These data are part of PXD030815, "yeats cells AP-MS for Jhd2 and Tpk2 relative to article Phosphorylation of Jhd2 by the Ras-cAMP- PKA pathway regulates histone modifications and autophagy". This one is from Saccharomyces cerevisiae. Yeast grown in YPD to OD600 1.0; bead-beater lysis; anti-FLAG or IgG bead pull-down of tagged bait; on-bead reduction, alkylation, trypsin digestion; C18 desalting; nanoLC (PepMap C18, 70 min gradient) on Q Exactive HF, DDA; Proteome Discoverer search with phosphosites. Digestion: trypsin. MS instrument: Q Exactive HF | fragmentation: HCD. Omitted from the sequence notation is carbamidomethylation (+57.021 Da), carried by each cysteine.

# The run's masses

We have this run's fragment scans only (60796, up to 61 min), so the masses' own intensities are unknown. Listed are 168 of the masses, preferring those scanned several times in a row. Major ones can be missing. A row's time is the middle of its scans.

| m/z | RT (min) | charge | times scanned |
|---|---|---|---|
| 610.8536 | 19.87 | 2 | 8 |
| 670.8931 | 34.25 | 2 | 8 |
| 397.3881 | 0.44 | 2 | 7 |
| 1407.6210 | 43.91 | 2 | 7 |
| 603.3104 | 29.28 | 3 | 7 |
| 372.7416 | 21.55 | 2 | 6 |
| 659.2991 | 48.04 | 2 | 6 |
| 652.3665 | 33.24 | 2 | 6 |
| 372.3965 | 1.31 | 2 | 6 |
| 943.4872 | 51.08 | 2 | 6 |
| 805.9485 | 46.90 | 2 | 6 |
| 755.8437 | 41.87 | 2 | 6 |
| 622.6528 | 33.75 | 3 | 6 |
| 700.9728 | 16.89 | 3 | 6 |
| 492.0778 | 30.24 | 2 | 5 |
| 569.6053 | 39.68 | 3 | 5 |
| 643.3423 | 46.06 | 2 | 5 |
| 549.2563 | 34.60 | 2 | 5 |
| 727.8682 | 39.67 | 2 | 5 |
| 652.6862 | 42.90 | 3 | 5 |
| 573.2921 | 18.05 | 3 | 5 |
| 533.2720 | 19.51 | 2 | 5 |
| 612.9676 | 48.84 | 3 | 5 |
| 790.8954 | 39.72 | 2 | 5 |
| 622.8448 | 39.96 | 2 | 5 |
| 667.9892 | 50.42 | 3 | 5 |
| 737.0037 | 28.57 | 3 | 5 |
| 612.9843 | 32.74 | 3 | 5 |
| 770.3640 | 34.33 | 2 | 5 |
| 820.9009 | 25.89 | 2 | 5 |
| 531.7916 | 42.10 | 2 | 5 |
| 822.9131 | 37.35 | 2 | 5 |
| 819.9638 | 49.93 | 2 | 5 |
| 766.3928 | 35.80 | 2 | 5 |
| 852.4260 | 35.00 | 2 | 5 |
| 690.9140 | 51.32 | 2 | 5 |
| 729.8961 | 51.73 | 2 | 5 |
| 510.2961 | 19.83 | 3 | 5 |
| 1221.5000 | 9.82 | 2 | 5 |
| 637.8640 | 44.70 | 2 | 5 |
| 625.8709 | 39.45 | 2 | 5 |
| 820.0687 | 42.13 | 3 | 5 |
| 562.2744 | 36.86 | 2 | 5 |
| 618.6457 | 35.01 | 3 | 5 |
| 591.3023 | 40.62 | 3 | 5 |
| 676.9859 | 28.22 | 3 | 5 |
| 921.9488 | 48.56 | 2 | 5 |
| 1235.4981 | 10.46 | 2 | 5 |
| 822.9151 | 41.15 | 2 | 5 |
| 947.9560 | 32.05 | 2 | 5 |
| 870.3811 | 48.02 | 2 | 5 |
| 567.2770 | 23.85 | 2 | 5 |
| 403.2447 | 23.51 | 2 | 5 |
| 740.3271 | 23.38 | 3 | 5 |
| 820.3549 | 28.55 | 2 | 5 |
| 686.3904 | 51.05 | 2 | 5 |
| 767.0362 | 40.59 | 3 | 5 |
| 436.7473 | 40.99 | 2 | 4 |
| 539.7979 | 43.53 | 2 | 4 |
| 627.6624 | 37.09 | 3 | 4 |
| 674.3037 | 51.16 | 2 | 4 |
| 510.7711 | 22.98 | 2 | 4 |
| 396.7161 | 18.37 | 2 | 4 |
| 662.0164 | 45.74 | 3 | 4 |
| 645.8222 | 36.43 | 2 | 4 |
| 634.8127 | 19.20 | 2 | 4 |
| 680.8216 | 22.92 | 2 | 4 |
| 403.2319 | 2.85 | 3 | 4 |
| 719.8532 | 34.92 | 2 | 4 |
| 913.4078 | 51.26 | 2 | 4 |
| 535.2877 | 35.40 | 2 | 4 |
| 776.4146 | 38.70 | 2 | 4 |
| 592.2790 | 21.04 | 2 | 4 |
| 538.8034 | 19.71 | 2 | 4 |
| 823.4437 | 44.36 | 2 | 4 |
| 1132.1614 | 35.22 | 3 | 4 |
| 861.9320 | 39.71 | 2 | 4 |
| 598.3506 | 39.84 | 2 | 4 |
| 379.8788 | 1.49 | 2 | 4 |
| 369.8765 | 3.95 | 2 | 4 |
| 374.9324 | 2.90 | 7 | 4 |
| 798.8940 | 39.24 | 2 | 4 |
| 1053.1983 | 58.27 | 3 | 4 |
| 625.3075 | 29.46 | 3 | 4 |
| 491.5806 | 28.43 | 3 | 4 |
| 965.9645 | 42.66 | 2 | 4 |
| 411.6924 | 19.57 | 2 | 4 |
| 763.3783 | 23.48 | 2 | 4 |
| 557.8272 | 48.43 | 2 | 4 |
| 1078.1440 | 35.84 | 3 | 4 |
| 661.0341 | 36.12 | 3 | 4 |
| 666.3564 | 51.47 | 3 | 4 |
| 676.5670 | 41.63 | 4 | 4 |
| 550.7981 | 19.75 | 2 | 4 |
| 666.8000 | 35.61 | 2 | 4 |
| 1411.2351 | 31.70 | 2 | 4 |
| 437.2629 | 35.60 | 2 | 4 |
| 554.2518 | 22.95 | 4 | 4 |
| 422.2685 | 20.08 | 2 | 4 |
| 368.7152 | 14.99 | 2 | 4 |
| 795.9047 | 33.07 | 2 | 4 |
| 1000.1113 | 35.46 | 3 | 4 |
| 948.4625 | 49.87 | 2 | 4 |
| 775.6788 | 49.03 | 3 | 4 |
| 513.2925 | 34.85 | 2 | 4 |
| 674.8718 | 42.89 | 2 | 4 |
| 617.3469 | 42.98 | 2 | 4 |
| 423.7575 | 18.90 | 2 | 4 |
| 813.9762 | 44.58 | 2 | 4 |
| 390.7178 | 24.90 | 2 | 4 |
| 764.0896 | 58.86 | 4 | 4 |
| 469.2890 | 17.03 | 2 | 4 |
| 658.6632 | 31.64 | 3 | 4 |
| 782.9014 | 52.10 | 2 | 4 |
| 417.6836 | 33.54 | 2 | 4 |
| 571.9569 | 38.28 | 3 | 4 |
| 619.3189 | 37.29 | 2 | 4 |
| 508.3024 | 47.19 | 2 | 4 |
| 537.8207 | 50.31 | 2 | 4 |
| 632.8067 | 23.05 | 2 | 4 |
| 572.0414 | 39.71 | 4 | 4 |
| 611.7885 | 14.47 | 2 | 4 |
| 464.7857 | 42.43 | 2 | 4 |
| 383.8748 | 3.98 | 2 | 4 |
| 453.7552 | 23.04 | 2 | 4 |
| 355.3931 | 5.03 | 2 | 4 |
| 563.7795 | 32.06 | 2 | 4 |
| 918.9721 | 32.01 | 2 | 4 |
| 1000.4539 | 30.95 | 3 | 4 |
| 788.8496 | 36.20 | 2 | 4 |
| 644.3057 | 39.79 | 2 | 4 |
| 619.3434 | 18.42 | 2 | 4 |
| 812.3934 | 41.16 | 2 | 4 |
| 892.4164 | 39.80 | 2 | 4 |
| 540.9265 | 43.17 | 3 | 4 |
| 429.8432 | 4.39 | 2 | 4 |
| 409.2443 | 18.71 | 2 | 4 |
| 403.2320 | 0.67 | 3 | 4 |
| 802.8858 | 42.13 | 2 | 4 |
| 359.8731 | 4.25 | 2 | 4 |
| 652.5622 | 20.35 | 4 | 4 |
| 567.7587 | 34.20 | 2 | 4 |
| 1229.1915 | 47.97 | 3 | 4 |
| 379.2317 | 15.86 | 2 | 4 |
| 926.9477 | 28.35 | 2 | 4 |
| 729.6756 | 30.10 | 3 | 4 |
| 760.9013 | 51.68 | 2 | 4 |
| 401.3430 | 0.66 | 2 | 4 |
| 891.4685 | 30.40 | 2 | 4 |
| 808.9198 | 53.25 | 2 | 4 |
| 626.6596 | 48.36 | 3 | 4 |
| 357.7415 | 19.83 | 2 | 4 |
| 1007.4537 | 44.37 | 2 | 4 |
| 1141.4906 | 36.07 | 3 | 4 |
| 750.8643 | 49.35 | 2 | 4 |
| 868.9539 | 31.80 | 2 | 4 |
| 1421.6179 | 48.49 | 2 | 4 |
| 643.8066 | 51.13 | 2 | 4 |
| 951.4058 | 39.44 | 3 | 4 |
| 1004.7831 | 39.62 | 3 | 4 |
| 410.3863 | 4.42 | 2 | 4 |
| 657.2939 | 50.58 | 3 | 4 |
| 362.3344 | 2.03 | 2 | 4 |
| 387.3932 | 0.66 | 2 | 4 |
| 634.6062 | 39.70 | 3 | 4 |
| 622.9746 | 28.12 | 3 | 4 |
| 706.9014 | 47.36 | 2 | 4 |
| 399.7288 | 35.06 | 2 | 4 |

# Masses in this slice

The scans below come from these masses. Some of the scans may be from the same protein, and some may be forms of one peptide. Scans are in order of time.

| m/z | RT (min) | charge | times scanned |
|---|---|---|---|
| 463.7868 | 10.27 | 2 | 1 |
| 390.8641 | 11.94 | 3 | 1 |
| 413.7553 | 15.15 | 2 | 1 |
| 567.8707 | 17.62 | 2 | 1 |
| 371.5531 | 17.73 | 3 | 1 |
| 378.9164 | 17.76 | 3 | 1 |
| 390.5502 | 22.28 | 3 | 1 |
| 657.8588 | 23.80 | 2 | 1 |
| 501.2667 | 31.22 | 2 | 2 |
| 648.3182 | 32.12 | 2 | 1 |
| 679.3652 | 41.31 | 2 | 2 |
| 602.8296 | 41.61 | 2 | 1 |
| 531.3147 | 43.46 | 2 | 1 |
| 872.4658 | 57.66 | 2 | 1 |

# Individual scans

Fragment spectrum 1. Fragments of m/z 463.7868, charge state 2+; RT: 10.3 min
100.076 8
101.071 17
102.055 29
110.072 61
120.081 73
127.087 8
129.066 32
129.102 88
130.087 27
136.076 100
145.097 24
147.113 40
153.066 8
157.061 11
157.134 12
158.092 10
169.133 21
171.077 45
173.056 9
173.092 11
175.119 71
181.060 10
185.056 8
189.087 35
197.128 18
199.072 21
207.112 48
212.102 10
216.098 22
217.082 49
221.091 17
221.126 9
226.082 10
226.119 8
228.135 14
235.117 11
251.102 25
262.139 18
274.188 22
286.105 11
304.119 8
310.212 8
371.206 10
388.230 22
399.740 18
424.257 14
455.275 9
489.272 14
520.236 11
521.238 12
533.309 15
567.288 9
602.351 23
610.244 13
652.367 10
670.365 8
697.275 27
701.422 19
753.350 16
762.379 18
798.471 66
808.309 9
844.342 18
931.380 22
Fragment ions:
- 147.113: y1
- 262.139: y2
- 602.351: y5
- 701.422: y6
- 798.471: y7
- 399.740: y7++
- 129.102: y1-H2O
- 130.087: y1-NH3
- 455.275: precursor-NH3++
Rank 1: KPVLNLDK (0.99)
From: Large ribosomal subunit protein uL15 (RPL28, P02406)

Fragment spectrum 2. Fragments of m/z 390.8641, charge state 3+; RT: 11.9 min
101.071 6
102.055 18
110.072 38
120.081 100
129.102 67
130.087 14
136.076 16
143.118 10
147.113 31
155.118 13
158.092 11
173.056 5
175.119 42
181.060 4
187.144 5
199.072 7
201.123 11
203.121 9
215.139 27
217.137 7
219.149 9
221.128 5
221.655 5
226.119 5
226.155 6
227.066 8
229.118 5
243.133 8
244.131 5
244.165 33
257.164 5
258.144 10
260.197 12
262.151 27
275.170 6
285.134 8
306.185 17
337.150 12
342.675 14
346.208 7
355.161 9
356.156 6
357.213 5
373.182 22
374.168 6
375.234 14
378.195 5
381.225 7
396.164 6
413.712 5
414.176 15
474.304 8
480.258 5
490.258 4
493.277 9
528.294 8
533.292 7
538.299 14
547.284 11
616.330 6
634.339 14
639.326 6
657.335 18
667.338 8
Fragment ions:
- 147.113: y1
- 244.165: y2
- 381.225: y3
- 528.294: y4
- 657.335: y5
- 243.133: b2
- 129.102: y1-H2O
- 130.087: y1-NH3
- 226.155: y2-H2O
- 639.326: y5-H2O
- 215.139: a2
- 396.164: EFH-H2O internal
- 414.176: EFH internal
- 102.055: imm(E)
- 110.072: imm(H)
- 120.081: imm(F)
Rank 1: IEDGVEFHPK (0.99)
From: Oxysterol-binding protein homolog 6 (OSH6, Q02201)

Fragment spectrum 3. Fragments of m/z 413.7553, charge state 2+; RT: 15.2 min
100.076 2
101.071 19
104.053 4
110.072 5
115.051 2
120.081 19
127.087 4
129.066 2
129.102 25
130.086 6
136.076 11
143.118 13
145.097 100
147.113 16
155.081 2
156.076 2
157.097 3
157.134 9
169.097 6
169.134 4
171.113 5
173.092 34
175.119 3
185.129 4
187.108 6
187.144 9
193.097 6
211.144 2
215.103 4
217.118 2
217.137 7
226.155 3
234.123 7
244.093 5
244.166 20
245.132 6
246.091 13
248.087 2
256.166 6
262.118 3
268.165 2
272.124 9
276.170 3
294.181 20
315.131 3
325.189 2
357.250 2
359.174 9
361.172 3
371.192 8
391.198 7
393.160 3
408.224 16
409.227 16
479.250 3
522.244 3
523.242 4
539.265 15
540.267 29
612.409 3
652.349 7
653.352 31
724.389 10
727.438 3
Fragment ions:
- 147.113: y1
- 244.166: y2
- 357.250: y3
- 612.409: y6
- 727.438: y7
- 215.103: b2
- 272.124: b3
- 371.192: b4
- 129.102: y1-H2O
- 130.086: y1-NH3
- 226.155: y2-H2O
- 187.108: a2
Rank 1: VDGVVIPK (0.90)
From: Oxysterol-binding protein homolog 6 (OSH6, Q02201)

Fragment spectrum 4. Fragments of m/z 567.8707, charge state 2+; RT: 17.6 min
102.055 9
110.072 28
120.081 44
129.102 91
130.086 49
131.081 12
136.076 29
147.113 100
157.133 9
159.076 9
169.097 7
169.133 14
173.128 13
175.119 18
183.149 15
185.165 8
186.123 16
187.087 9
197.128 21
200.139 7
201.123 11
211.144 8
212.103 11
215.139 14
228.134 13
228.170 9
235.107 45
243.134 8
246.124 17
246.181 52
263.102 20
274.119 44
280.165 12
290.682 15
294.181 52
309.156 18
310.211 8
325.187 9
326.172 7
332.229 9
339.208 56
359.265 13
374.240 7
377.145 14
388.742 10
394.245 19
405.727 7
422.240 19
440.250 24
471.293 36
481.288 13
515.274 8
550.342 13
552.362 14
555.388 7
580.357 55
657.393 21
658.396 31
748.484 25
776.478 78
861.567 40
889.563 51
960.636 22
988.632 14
Fragment ions:
- 147.113: y1
- 246.181: y2
- 359.265: y3
- 555.388: y5
- 481.288: b4
- 580.357: b5
- 290.682: b5++
- 339.208: b6++
- 776.478: b7
- 388.742: b7++
- 889.563: b8
- 988.632: b9
- 129.102: y1-H2O
- 130.086: y1-NH3
- 228.170: y2-H2O
- 552.362: a5
- 748.484: a7
- 861.567: a8
- 960.636: a9
- 310.211: PVI internal
- 325.187: IPN internal
Rank 1: RIPNVPVIVK (0.99)
From: Large ribosomal subunit protein uL15 (RPL28, P02406)

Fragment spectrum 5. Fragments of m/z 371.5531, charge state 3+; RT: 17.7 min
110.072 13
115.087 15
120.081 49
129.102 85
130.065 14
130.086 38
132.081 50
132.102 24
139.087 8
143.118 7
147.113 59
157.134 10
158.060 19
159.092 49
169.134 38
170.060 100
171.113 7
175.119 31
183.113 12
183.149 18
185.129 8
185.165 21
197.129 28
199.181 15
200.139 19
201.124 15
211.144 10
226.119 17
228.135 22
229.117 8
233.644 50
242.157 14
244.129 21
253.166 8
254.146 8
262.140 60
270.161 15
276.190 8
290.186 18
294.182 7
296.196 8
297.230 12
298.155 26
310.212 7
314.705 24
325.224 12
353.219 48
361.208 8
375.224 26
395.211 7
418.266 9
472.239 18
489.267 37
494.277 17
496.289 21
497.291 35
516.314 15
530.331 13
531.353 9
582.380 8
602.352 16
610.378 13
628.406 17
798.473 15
Against scan 1, this peptide measures about 186.08 Da heavier. Recurring here: scan 1's y1, y2, y5 and y7.
Fragment ions:
- 147.113: y1
- 262.140: y2
- 375.224: y3
- 489.267: y4
- 602.352: y5
- 798.473: y7
- 129.102: y1-H2O
- 130.086: y1-NH3
- 244.129: y2-H2O
- 472.239: y4-NH3
- 298.155: b2-NH3
- 395.211: b3-NH3
- 494.277: b4-NH3
- 361.208: b6-NH3++
- 310.212: PVL internal
- 325.224: KPV internal
- 159.092: imm(W)
Rank 1: WKPVLNLDK (0.99)
From: Large ribosomal subunit protein uL15 (RPL28, P02406)

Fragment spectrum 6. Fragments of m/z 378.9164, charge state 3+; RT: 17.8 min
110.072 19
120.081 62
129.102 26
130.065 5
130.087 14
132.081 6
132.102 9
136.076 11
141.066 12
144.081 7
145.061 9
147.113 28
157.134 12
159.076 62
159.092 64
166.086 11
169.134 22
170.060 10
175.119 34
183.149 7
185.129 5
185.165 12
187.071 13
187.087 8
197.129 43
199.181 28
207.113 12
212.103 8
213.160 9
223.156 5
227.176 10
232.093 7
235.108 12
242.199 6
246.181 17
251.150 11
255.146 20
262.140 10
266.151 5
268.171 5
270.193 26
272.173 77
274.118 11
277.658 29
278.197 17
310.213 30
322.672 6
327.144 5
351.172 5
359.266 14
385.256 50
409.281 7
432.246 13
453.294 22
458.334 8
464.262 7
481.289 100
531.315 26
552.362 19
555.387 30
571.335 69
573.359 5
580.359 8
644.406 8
Same neutral mass as scan 4, at another charge and at about the same time. Recurring here: scan 4's b4, b5, y1, y2, y3 and y5.
Fragment ions:
- 147.113: y1
- 246.181: y2
- 359.266: y3
- 458.334: y4
- 555.387: y5
- 278.197: y5++
- 270.193: b2
- 481.289: b4
- 580.359: b5
- 129.102: y1-H2O
- 130.087: y1-NH3
- 175.119: b3-H2O++
- 464.262: b4-NH3
- 242.199: a2
- 453.294: a4
- 552.362: a5
- 310.213: PVI internal
- 409.281: VPVI internal
Rank 1: RIPNVPVIVK (0.99)
From: Large ribosomal subunit protein uL15 (RPL28, P02406)

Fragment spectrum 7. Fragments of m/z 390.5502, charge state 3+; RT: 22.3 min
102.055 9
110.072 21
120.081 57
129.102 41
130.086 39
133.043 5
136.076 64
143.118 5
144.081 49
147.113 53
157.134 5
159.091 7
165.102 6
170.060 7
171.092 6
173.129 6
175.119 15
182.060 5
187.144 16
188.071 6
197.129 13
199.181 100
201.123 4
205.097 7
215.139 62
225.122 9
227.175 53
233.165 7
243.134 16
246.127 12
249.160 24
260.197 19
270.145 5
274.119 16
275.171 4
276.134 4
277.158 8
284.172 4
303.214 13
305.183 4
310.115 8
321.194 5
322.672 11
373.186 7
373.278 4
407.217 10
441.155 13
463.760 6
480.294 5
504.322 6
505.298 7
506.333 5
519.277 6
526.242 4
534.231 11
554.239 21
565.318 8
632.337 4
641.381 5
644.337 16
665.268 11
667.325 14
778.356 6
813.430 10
Fragment ions:
- 147.113: y1
- 260.197: y2
- 373.278: y3
- 187.144: y3++
- 504.322: y4
- 641.381: y5
- 321.194: y5++
- 813.430: y7
- 407.217: y7++
- 463.760: y8++
- 243.134: b2
- 129.102: y1-H2O
- 130.086: y1-NH3
- 519.277: y9-H2O++
- 225.122: b2-H2O
- 778.356: b7-H2O
- 215.139: a2
- 310.115: GDH internal
- 441.155: GDHM internal
- 102.055: imm(E)
- 110.072: imm(H)
Rank 1: IELGDHMIIK selected as M+1 (0.90)
From: Oxysterol-binding protein homolog 6 (OSH6, Q02201)

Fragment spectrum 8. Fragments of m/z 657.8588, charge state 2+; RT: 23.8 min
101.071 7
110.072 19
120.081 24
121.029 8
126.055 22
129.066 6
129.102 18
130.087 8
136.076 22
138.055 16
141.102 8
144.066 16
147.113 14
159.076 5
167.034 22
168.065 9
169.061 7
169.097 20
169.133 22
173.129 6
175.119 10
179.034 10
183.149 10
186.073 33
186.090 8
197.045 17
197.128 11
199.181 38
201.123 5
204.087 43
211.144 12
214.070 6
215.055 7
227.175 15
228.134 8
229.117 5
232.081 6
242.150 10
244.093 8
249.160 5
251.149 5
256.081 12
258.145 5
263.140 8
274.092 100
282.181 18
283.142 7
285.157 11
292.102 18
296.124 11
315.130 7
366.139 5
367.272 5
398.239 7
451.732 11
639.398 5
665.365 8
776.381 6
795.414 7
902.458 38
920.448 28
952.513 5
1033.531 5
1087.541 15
Fragment ions:
- 147.113: y1
- 920.448: y8
- 1033.531: y9
- 169.097: b2
- 282.181: b3
- 129.102: y1-H2O
- 130.087: y1-NH3
- 141.102: a2
- 101.071: imm(Q)
- 120.081: imm(F)
Rank 1: APILPGQQFTDK (0.75)
From: Oxysterol-binding protein homolog 6 (OSH6, Q02201), if the peptide is right

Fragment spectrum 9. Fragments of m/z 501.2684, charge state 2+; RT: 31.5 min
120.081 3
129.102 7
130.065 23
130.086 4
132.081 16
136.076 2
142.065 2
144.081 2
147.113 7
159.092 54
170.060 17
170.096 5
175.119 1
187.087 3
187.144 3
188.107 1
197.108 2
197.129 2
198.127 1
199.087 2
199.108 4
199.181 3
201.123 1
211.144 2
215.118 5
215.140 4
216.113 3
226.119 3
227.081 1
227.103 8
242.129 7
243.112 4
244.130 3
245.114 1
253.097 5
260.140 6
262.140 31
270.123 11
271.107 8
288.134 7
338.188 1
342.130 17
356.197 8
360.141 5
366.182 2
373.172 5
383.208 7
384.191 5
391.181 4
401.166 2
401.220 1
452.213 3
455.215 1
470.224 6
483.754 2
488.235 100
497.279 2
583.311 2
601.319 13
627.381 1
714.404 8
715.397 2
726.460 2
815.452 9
Fragment ions:
- 147.113: y1
- 262.140: y2
- 391.181: y3
- 488.235: y4
- 601.319: y5
- 714.404: y6
- 815.452: y7
- 288.134: b2
- 401.220: b3
- 129.102: y1-H2O
- 130.086: y1-NH3
- 244.130: y2-H2O
- 245.114: y2-NH3
- 373.172: y3-H2O
- 470.224: y4-H2O
- 583.311: y5-H2O
- 270.123: b2-H2O
- 383.208: b3-H2O
- 260.140: a2
- 187.144: TL-CO internal
- 197.129: TL-H2O internal
- 199.108: PE-CO internal
- 211.144: IP internal
- 215.140: TL internal
- 227.103: PE internal
- 342.130: PED internal
- 455.215: IPED internal
- 159.092: imm(W)
Rank 1: WTLIPEDK (0.99)
From: Large ribosomal subunit protein uL15 (RPL28, P02406)

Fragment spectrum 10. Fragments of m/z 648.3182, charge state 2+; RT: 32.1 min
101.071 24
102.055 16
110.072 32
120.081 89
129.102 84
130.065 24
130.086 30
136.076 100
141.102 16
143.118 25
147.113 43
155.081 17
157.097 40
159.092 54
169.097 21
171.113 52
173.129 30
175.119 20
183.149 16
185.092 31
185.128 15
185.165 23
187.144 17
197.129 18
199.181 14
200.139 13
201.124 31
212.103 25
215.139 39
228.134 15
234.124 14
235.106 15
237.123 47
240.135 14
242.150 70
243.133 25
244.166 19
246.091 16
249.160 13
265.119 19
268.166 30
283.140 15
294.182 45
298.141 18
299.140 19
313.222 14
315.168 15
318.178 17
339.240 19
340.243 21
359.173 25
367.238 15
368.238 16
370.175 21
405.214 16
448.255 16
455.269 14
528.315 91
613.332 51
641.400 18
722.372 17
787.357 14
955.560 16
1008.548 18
Fragment ions:
- 147.113: y1
- 294.182: y2
- 722.372: y6
- 185.092: b2
- 129.102: y1-H2O
- 130.086: y1-NH3
- 405.214: y3-H2O
- 157.097: a2
- 101.071: imm(Q)
- 102.055: imm(E)
- 120.081: imm(F)
Rank 1: SPNFQADIEFK (0.99)
From: Oxysterol-binding protein homolog 6 (OSH6, Q02201)

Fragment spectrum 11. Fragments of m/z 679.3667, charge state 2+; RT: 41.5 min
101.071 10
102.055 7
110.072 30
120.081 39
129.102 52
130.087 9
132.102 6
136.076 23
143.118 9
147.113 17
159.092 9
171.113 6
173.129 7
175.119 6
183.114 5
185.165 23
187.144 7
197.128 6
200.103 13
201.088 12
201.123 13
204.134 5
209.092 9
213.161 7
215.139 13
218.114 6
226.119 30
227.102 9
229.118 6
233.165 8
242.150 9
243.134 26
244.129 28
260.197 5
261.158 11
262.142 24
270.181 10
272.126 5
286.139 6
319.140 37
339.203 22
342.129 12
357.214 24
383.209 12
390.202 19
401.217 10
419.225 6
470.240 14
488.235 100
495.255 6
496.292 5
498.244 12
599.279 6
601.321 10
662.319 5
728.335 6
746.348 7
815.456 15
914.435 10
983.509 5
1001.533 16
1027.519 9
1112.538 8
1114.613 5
Relative to scan 9, this peptide measures about 356.20 Da heavier. Shared peaks include that scan's y1, y2, y4, y5 and y7.
Fragment ions:
- 147.113: y1
- 262.142: y2
- 488.235: y4
- 601.321: y5
- 815.456: y7
- 1001.533: y8
- 1114.613: y9
- 244.129: b2
- 357.214: b3
- 129.102: y1-H2O
- 130.087: y1-NH3
- 226.119: b2-H2O
- 227.102: b2-NH3
- 339.203: b3-H2O
- 342.129: PED internal
- 383.209: LWT-H2O internal
- 401.217: LWT internal
- 102.055: imm(E)
- 159.092: imm(W)
Rank 1: DKLWTLIPEDK (0.90)
From: Large ribosomal subunit protein uL15 (RPL28, P02406)

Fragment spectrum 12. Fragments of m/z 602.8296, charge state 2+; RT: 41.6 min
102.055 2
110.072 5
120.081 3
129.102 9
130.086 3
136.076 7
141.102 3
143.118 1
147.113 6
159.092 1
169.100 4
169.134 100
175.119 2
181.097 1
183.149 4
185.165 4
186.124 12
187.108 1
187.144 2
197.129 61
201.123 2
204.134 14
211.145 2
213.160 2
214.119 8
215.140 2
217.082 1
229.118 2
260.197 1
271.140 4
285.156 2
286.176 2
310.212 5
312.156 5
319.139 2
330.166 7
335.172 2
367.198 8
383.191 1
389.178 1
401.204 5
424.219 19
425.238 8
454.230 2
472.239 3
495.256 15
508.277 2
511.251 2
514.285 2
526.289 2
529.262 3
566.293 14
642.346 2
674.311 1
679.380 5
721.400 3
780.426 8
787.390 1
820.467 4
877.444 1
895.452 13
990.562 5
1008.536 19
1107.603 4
Fragment ions:
- 147.113: y1
- 204.134: y2
- 367.198: y3
- 424.219: y4
- 495.256: y5
- 566.293: y6
- 679.380: y7
- 780.426: y8
- 895.452: y9
- 1008.536: y10
- 1107.603: y11
- 197.129: b2
- 310.212: b3
- 425.238: b4
- 526.289: b5
- 129.102: y1-H2O
- 130.086: y1-NH3
- 186.124: y2-H2O
- 187.108: y2-NH3
- 877.444: y9-H2O
- 508.277: b5-H2O
- 169.134: a2
- 185.165: VI-CO internal
- 187.144: TL-CO internal
- 201.123: ID-CO internal
- 213.160: VI internal
- 215.140: TL internal
- 217.082: DT internal
- 229.118: ID internal
- 286.176: TLA internal
- 312.156: IDT-H2O internal
- 330.166: IDT internal
- 401.204: DTLA internal
- 136.076: imm(Y)
Rank 1: PVIDTLAAGYGK (0.99)
From: Large ribosomal subunit protein uL15 (RPL28, P02406)

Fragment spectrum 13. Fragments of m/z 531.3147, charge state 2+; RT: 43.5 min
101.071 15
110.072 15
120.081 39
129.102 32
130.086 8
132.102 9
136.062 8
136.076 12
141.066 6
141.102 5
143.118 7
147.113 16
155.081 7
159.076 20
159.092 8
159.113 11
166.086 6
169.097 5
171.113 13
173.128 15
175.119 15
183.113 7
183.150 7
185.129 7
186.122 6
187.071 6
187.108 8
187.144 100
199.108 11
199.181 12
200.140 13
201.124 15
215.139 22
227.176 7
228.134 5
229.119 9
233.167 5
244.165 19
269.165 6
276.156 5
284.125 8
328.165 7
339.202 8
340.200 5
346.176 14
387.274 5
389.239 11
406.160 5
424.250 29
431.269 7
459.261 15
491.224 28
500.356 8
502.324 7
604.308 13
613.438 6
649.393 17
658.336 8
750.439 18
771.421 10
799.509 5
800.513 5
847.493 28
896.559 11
Fragment ions:
- 147.113: y1
- 276.156: y2
- 389.239: y3
- 502.324: y4
- 649.393: y5
- 750.439: y6
- 847.493: y7
- 424.250: y7++
- 215.139: b2
- 129.102: y1-H2O
- 130.086: y1-NH3
- 187.144: a2
- 328.165: PTF-H2O internal
- 346.176: PTF internal
- 459.261: LPTF internal
- 120.081: imm(F)
Rank 1: TLPTFILEK (0.99)
From: Oxysterol-binding protein homolog 6 (OSH6, Q02201) (or a close relative)

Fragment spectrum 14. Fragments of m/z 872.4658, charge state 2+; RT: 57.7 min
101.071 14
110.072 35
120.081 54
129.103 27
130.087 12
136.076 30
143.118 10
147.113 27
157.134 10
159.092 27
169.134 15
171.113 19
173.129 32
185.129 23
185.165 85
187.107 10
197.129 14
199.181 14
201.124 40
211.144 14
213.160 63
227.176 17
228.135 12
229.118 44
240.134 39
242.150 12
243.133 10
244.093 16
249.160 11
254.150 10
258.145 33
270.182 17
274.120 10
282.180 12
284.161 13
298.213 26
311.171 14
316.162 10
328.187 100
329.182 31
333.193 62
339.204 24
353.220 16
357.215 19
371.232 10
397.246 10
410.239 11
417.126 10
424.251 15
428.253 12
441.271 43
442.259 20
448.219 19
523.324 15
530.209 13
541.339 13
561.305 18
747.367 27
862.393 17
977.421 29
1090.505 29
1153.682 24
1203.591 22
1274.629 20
Fragment ions:
- 147.113: y1
- 333.193: y2
- 448.219: y3
- 561.305: y4
- 747.367: y6
- 862.393: y7
- 977.421: y8
- 1090.505: y9
- 1203.591: y10
- 1274.629: y11
- 213.160: b2
- 270.182: b3
- 357.215: b4
- 541.339: b6
- 129.103: y1-H2O
- 130.087: y1-NH3
- 316.162: y2-NH3
- 339.204: b4-H2O
- 523.324: b6-H2O
- 185.165: a2
- 240.134: LGS-H2O internal
- 258.145: LGS internal
- 298.213: LAL internal
- 329.182: GSLA internal
- 371.232: LGSL internal
- 417.126: DDGE internal
- 159.092: imm(W)
Rank 1: VLGSLALIDDGELDWK (0.99)
From: Inorganic pyrophosphatase, mitochondrial (PPA2, P28239)

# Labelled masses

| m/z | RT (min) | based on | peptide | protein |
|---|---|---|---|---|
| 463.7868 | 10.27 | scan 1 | KPVLNLDK | RPL28 |
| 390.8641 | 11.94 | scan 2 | IEDGVEFHPK | OSH6 |
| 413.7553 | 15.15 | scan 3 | VDGVVIPK | OSH6 |
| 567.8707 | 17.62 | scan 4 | RIPNVPVIVK | RPL28 |
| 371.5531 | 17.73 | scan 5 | WKPVLNLDK | RPL28 |
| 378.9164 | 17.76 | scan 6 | RIPNVPVIVK | RPL28 |
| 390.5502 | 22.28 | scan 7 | IELGDHMIIK selected as M+1 | OSH6 |
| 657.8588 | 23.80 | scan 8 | APILPGQQFTDK (uncertain) | OSH6, if the peptide is right |
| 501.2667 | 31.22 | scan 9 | WTLIPEDK | RPL28 |
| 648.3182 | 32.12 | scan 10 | SPNFQADIEFK | OSH6 |
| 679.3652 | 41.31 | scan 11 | DKLWTLIPEDK | RPL28 |
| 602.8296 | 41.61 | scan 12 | PVIDTLAAGYGK | RPL28 |
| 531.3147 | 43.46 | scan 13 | TLPTFILEK | OSH6 (or a close relative) |
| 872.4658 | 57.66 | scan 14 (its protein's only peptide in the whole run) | VLGSLALIDDGELDWK | PPA2 (rests on one peptide) |

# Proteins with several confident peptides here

- Scans 1, 4, 5, 6, 9, 11 and 12: 6 peptides of Large ribosomal subunit protein uL15 (RPL28, P02406). These scans cover residues 69-86, 100-111 and 117-126 of its 149 residues.
- Scans 2, 3, 7, 10 and 13: 5 peptides of Oxysterol-binding protein homolog 6 (OSH6, Q02201). These scans cover residues 68-76, 175-182, 234-254 and 366-375 of its 448 residues. 1 of the peptides could also come from a close relative. Scan 8 may belong here too.